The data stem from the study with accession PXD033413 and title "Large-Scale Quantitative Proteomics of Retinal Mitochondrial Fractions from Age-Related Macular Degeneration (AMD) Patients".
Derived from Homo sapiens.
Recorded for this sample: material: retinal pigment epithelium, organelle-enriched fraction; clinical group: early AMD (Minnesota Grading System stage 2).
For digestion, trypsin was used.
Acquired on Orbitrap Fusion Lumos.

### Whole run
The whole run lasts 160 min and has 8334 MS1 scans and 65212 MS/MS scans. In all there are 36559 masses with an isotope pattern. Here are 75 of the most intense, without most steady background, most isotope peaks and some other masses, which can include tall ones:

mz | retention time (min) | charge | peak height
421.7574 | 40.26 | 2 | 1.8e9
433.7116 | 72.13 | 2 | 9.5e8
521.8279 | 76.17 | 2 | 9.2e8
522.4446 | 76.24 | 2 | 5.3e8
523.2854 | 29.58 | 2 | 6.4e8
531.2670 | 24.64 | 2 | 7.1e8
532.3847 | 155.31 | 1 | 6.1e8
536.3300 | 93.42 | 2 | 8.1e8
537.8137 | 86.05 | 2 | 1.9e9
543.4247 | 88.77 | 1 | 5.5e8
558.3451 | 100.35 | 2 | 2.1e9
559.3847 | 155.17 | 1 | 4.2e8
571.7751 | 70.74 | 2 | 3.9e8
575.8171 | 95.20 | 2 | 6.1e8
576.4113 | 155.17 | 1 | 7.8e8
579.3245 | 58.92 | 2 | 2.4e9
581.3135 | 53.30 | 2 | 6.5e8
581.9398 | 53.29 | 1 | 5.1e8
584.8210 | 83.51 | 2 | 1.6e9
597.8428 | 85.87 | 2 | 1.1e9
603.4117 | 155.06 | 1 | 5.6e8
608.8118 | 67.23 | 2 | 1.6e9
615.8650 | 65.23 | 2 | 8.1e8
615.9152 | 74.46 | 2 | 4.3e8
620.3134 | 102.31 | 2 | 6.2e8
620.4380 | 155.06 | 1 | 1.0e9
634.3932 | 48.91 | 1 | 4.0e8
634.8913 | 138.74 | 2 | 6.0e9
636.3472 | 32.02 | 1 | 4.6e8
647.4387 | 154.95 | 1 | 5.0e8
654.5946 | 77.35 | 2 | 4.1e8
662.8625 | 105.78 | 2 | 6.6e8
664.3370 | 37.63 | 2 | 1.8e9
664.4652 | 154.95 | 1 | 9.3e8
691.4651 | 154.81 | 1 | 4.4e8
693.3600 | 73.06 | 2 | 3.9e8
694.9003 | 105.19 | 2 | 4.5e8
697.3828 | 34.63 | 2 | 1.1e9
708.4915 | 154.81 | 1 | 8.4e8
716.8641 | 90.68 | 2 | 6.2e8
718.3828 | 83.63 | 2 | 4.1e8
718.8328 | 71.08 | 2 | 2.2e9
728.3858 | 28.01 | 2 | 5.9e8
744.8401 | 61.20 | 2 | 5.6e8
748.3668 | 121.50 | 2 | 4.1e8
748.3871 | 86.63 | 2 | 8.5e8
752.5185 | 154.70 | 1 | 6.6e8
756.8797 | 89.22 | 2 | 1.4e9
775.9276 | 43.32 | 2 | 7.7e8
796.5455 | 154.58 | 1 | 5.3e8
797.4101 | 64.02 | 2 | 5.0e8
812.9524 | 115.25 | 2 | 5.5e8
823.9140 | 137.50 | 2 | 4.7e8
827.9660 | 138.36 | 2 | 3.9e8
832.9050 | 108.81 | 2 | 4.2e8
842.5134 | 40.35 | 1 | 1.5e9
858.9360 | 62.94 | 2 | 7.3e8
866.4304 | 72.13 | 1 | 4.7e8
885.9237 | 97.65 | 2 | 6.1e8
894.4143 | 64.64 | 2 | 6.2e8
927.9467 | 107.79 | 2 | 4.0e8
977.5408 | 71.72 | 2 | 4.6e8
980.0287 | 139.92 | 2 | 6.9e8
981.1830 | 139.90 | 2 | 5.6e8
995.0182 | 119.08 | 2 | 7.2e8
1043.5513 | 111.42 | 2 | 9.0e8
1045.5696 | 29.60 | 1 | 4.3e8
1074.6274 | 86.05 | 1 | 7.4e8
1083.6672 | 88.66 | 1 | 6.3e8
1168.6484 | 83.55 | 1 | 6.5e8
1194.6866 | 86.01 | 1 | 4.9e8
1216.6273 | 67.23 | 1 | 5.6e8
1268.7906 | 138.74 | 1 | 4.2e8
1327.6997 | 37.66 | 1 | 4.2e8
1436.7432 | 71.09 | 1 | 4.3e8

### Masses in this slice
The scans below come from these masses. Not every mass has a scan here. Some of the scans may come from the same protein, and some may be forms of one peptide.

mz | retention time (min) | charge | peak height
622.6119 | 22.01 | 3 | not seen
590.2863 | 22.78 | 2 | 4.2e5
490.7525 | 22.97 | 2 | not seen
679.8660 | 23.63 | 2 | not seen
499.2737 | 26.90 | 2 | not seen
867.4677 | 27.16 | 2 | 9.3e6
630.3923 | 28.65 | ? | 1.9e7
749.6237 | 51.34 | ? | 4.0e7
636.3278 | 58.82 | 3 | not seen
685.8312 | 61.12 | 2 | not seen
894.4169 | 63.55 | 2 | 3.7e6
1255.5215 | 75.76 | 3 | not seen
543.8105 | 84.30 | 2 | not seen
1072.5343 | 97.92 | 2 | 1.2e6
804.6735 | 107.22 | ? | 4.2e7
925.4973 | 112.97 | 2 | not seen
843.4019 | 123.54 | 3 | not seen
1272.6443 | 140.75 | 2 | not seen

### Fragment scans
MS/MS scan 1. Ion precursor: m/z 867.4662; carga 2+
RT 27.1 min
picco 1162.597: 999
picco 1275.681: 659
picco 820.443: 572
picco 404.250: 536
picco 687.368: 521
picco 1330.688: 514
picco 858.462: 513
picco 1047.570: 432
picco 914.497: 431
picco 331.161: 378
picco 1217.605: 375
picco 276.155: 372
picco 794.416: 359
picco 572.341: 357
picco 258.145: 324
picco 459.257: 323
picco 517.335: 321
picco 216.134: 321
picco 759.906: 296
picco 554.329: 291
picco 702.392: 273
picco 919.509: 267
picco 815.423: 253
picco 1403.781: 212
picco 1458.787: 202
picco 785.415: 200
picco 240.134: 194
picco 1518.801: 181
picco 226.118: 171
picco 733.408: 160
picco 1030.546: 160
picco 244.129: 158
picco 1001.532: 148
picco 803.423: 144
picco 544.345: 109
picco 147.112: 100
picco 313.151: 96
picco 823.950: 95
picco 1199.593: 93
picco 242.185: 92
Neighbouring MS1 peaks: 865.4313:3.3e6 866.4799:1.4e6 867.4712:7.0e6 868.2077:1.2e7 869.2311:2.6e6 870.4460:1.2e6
Match: SKDTVSEDTIRLIEK [0.90]
From: Ribosome-recycling factor, mitochondrial (MRRF, Q96E11)
Fragment matches: 147.11 = y1, 276.16 = y2, 1403.78 = y12, 702.39 = y12(2+), 1518.80 = y13, 759.91 = y13(2+), 823.95 = y14(2+), 216.13 = b2, 331.16 = b3, 1458.79 = b13, 794.42 = b14(2+), 258.15 = y2-H2O, 313.15 = b3-H2O, 785.42 = b14-H2O(2+), 858.46 = prec-H2O(2+)

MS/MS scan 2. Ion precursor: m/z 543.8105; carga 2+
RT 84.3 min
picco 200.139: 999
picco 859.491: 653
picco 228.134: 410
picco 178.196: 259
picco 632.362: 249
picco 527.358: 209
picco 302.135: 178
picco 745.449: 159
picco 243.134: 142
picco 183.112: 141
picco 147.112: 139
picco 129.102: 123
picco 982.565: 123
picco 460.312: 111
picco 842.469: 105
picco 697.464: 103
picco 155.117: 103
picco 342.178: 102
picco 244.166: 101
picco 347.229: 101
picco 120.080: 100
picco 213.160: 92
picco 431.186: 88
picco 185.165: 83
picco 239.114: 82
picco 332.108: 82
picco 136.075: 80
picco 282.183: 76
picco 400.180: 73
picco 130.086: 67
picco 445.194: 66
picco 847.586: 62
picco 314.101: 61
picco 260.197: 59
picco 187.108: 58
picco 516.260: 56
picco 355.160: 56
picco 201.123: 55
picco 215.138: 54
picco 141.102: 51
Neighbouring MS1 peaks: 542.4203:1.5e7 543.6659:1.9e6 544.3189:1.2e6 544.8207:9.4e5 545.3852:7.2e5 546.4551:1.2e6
Match: NINIGDISIK [0.99]
From: AP-3 complex subunit sigma-1 (AP3S1, Q92572)
Fragment matches: 147.11 = y1, 260.20 = y2, 347.23 = y3, 460.31 = y4, 632.36 = y6, 745.45 = y7, 859.49 = y8, 228.13 = b2, 342.18 = b3, 129.10 = y1-H2O, 130.09 = y1-NH3, 842.47 = y8-NH3, 200.14 = a2, 183.11 = internal-IS-H2O, 201.12 = internal-IS

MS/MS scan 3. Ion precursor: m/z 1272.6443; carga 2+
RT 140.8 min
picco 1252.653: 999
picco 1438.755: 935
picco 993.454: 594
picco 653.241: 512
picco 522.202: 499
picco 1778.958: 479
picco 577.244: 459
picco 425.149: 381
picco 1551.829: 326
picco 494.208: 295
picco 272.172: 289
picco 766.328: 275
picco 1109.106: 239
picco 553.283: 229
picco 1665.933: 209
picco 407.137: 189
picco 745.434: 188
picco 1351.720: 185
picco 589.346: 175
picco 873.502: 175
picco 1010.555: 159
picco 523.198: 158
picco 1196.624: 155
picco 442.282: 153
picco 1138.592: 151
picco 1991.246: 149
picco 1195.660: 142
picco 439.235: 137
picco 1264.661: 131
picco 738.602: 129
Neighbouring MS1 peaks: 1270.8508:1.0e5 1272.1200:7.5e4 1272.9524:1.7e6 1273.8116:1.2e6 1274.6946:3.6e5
Match: C[+39.9949]PSPPMINLISVGGQHQGVFGLPR [0.70]
From: Palmitoyl-protein thioesterase 1 (PPT1, P50897), if the peptide is right
Fragment matches: 272.17 = y2, 442.28 = y4, 589.35 = y5, 745.43 = y7, 873.50 = y8, 1010.56 = y9, 1252.65 = y12, 1351.72 = y13, 1438.76 = y14, 1551.83 = y15, 1778.96 = y17, 1109.11 = y21(2+), 425.15 = b4, 522.20 = b5, 653.24 = b6, 766.33 = b7, 993.45 = b9, 407.14 = b4-H2O, 494.21 = a5, 439.24 = internal-PPMI, 553.28 = internal-PPMIN

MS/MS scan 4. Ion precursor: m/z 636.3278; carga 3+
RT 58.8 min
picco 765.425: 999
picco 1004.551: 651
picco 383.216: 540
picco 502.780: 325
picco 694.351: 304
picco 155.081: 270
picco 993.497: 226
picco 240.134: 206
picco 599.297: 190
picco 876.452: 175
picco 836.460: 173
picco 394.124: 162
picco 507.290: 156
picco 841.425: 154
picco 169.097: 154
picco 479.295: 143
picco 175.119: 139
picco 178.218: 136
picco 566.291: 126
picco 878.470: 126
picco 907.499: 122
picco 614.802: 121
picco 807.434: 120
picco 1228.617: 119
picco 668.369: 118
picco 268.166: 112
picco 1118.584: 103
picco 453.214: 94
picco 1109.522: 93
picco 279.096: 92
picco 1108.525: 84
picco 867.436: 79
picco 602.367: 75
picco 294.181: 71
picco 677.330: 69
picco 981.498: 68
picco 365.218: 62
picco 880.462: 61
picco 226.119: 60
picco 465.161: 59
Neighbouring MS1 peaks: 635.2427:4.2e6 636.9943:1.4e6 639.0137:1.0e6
Match: GPAGSPAHLHTGTFWLTR with an M+1 precursor [0.90]
From: Lipase maturation factor 1 (LMF1, Q96S06)
Fragment matches: 175.12 = y1, 880.46 = y7, 981.50 = y8, 1118.58 = y9, 876.45 = y16(2+), 155.08 = b2, 226.12 = b3, 867.44 = y16-H2O(2+)

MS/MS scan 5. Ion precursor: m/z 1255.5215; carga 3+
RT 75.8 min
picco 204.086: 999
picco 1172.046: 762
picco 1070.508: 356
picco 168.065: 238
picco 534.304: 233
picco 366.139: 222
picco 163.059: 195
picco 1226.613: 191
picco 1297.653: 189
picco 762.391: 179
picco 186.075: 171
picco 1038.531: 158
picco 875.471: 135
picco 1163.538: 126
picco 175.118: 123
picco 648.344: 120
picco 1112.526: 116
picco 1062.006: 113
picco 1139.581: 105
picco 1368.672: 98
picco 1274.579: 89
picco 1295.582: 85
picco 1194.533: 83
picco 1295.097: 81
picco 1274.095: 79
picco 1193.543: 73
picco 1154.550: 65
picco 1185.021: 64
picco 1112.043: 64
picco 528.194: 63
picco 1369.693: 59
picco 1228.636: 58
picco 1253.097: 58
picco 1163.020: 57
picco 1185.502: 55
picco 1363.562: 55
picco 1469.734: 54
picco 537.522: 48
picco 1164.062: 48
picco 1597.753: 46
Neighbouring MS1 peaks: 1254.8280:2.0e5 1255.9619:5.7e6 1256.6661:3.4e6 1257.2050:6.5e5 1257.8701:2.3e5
Match: not identified

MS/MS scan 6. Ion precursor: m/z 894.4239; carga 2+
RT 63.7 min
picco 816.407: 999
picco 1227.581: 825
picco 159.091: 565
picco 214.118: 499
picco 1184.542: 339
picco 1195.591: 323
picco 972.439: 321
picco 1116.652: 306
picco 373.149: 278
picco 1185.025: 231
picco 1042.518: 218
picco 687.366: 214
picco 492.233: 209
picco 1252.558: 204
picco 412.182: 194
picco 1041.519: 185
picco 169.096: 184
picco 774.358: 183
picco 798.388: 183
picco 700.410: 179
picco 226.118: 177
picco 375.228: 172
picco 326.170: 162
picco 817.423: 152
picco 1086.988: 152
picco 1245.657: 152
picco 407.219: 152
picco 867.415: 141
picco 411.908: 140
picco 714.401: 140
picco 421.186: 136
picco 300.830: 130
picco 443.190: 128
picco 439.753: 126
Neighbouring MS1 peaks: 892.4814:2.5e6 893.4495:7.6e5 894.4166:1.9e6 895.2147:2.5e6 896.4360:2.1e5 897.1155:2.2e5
Match: KVTN[+0.9840]GSVEPQGEWEGAV [0.80]
From: Protein GPR107 (GPR107, Q5VW38), if the peptide is right
Fragment matches: 972.44 = y9, 687.37 = b7, 816.41 = b8, 1041.52 = b10, 1227.58 = b12, 326.17 = internal-VEP, 373.15 = internal-GEW, 412.18 = internal-EPQG, 159.09 = W immonium, 1042.52 = b10 13C

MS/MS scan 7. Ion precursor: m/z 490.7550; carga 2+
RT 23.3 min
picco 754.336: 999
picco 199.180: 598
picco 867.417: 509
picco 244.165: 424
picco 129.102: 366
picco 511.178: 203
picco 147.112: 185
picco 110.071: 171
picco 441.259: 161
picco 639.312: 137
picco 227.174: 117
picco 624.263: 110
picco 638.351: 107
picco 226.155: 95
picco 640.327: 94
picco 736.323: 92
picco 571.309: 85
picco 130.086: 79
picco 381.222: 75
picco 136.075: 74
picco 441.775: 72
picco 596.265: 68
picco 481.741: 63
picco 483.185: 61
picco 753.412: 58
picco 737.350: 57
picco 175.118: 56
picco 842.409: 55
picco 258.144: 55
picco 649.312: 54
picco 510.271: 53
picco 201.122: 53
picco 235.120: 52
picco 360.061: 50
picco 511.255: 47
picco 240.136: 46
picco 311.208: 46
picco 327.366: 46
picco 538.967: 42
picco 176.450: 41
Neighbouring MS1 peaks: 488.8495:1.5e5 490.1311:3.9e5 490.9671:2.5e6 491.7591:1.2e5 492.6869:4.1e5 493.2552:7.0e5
Match: ILDEEHPK [0.99]
From: ATP-binding cassette sub-family C member 5 (ABCC5, O15440)
Fragment matches: 147.11 = y1, 244.17 = y2, 381.22 = y3, 510.27 = y4, 639.31 = y5, 754.34 = y6, 867.42 = y7, 227.17 = b2, 737.35 = b6, 129.10 = y1-H2O, 130.09 = y1-NH3, 226.16 = y2-H2O, 736.32 = y6-H2O, 199.18 = a2, 235.12 = internal-HP, 511.18 = internal-DEEH, 110.07 = H immonium

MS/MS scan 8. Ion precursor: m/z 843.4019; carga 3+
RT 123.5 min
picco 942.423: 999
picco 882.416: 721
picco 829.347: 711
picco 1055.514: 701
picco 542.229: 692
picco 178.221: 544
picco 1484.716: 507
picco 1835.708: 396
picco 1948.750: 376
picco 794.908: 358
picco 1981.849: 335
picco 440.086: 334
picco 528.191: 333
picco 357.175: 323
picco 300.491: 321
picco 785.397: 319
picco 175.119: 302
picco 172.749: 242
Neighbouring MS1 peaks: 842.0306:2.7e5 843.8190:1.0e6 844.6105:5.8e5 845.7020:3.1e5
Match: LPEADDIQYPSMLLLTADHDDR [0.90]
From: Prolyl endopeptidase (PREP, P48147)
Fragment matches: 175.12 = y1, 542.23 = y4, 829.35 = y7, 942.42 = y8, 1055.51 = y9, 882.42 = b8, 357.18 = internal-DIQ, 528.19 = internal-PEADD

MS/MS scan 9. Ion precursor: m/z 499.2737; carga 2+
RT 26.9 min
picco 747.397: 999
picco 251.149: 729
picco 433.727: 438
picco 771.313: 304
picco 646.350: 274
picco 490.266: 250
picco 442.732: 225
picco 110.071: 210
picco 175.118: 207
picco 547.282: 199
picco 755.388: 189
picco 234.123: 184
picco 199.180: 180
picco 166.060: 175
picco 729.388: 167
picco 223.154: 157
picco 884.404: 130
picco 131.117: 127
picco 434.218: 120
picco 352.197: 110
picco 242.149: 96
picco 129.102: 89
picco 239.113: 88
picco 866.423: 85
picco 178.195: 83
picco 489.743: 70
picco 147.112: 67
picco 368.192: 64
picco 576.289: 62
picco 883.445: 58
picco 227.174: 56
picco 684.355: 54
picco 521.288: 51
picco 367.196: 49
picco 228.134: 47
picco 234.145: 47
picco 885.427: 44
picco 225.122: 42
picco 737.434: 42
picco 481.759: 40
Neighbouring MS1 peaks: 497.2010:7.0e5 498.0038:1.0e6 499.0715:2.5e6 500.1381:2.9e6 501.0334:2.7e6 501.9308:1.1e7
Match: LHTVLGSDR [0.99]
From: ATP-binding cassette sub-family C member 5 (ABCC5, O15440)
Fragment matches: 175.12 = y1, 547.28 = y5, 646.35 = y6, 747.40 = y7, 442.73 = y8(2+), 251.15 = b2, 352.20 = b3, 729.39 = y7-H2O, 433.73 = y8-H2O(2+), 434.22 = y8-NH3(2+), 223.15 = a2, 490.27 = prec-H2O(2+), 239.11 = internal-HT, 110.07 = H immonium

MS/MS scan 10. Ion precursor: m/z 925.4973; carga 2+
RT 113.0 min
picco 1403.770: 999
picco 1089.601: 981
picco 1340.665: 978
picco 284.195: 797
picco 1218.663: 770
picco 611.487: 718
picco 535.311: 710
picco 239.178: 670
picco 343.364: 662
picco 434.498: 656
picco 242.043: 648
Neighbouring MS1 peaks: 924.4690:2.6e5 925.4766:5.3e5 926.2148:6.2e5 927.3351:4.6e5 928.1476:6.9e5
Match: VALYNAENVEVILTSSK [0.90]
From: Cytochrome P450 4V2 (CYP4V2, Q6ZWL3)
Fragment matches: 535.31 = y5, 1089.60 = y10, 1218.66 = y11, 284.20 = b3

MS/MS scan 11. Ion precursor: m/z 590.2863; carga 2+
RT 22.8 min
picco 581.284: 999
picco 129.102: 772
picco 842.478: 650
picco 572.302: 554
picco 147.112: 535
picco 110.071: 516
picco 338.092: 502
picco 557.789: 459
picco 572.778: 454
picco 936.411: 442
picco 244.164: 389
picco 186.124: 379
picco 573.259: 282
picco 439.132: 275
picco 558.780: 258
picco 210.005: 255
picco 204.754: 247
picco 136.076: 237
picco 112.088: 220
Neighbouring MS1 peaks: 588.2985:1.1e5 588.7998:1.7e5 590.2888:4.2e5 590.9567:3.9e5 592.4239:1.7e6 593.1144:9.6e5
Match: C[+39.9949]GHTNNLRPK [0.40]
From: Ubiquitin-ribosomal protein eL40 fusion protein (UBA52, P62987), if the peptide is right
Fragment matches: 147.11 = y1, 244.16 = y2, 842.48 = y7, 338.09 = b3, 439.13 = b4, 936.41 = b8, 129.10 = y1-H2O, 581.28 = prec-H2O(2+), 110.07 = H immonium, 112.09 = R-NH3 immonium

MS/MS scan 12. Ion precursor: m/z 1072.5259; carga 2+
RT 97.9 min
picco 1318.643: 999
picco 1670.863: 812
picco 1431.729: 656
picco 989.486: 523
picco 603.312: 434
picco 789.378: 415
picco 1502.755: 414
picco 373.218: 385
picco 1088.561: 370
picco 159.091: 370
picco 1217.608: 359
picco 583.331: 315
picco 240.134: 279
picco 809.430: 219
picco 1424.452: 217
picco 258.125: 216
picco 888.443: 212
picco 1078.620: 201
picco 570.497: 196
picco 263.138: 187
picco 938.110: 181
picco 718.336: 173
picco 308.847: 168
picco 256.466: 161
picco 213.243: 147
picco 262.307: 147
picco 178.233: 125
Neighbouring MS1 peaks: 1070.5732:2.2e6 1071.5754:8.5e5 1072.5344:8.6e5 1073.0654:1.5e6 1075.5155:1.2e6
Match: WAESPAALTEVTVADTEPTR [0.99]
From: Piezo-type mechanosensitive ion channel component 1 (PIEZO1, Q92508)
Fragment matches: 373.22 = y3, 603.31 = y5, 718.34 = y6, 789.38 = y7, 888.44 = y8, 989.49 = y9, 1088.56 = y10, 1217.61 = y11, 1318.64 = y12, 1431.73 = y13, 1502.76 = y14, 1670.86 = y16, 258.13 = b2, 240.13 = internal-PAA, 159.09 = W immonium

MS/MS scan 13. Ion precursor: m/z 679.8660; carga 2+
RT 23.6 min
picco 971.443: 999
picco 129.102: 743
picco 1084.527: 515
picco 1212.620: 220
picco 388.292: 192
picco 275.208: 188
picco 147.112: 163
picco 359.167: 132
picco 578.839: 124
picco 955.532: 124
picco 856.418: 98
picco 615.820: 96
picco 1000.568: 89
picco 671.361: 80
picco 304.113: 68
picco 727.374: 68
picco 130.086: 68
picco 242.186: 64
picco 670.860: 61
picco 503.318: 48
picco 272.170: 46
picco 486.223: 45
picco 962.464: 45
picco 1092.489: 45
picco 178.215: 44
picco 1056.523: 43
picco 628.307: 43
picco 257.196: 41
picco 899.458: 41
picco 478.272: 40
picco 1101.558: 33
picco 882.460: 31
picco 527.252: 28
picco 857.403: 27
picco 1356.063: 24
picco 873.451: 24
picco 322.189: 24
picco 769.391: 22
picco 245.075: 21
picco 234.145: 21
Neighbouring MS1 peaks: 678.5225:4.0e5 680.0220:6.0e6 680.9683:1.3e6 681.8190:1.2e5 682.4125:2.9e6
Match: SDRPATVEDLKK [0.99]
From: Cytochrome P450 4V2 (CYP4V2, Q6ZWL3)
Fragment matches: 147.11 = y1, 275.21 = y2, 388.29 = y3, 503.32 = y4, 1000.57 = y9, 578.84 = y10(2+), 359.17 = b3, 527.25 = b5, 628.31 = b6, 727.37 = b7, 856.42 = b8, 971.44 = b9, 486.22 = b9(2+), 1084.53 = b10, 1212.62 = b11, 129.10 = y1-H2O, 130.09 = y1-NH3, 257.20 = y2-H2O, 670.86 = prec-H2O(2+), 242.19 = internal-LK, 245.08 = internal-ED, 671.36 = prec-H2O(2+) 13C

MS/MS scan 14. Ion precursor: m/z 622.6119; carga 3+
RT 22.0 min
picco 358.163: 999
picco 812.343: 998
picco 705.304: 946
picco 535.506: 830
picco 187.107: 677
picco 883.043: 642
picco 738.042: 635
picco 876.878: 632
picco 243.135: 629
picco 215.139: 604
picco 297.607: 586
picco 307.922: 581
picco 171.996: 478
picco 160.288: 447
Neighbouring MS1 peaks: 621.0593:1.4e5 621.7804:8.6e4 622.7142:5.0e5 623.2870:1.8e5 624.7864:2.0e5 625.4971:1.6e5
Match: IEDVGSDEEDDSGKDKK [0.90]
From: Heat shock protein HSP 90-beta (HSP90AB1, P08238) (or a close relative)
Fragment matches: 705.30 = y13(2+), 812.34 = y15(2+), 876.88 = y16(2+), 243.14 = b2, 358.16 = b3, 187.11 = y3-NH3(2+), 215.14 = a2

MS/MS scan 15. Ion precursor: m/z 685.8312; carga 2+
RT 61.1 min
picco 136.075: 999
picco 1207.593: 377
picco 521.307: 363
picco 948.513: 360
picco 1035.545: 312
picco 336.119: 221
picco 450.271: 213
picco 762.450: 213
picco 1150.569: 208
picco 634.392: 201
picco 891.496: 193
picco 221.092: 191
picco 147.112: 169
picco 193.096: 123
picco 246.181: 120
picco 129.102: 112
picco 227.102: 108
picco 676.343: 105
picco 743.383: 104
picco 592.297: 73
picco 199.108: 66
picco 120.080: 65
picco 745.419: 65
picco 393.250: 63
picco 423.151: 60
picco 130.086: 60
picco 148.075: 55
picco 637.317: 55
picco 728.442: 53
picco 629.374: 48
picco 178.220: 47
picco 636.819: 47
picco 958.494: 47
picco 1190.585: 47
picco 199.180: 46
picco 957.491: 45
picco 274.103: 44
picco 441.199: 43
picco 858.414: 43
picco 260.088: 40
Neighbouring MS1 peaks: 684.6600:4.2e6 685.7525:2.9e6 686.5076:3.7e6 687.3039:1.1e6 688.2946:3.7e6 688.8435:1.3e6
Match: YGDSGEQIAGFVK [0.99]
From: Lysosomal protective protein (CTSA, P10619)
Fragment matches: 147.11 = y1, 246.18 = y2, 393.25 = y3, 450.27 = y4, 521.31 = y5, 634.39 = y6, 762.45 = y7, 891.50 = y8, 948.51 = y9, 1035.55 = y10, 1150.57 = y11, 1207.59 = y12, 221.09 = b2, 336.12 = b3, 423.15 = b4, 129.10 = y1-H2O, 130.09 = y1-NH3, 745.42 = y7-NH3, 193.10 = a2, 260.09 = internal-GDS, 274.10 = internal-SGE, 120.08 = F immonium, 136.08 = Y immonium

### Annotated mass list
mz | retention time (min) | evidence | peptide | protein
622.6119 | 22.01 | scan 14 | IEDVGSDEEDDSGKDKK | HSP90AB1 (or a close relative)
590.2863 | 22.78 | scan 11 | C[+39.9949]GHTNNLRPK (only a guess) | UBA52, if the peptide is right
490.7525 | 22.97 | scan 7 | ILDEEHPK | ABCC5
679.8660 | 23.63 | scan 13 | SDRPATVEDLKK | CYP4V2
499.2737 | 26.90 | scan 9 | LHTVLGSDR | ABCC5
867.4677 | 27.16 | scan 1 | SKDTVSEDTIRLIEK | MRRF
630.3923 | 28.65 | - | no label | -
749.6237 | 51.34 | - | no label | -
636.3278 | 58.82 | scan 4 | GPAGSPAHLHTGTFWLTR with an M+1 precursor | LMF1
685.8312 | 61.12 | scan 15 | YGDSGEQIAGFVK | CTSA
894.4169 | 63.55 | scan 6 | KVTN[+0.9840]GSVEPQGEWEGAV (uncertain) | GPR107, if the peptide is right
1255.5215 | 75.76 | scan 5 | no label | -
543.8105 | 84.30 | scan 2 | NINIGDISIK | AP3S1
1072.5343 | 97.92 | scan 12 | WAESPAALTEVTVADTEPTR | PIEZO1
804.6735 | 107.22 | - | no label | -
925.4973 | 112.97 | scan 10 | VALYNAENVEVILTSSK | CYP4V2
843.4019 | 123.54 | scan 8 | LPEADDIQYPSMLLLTADHDDR | PREP
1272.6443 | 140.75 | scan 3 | C[+39.9949]PSPPMINLISVGGQHQGVFGLPR (uncertain) | PPT1, if the peptide is right

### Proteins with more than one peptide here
- Scans 7 and 9: 2 peptides of ATP-binding cassette sub-family C member 5 (ABCC5, O15440). These scans cover residues 71-78 and 1388-1396 of its 1437 residues.
- Scans 10 and 13: 2 peptides of Cytochrome P450 4V2 (CYP4V2, Q6ZWL3). These scans cover residues 100-116 and 366-377 of its 525 residues.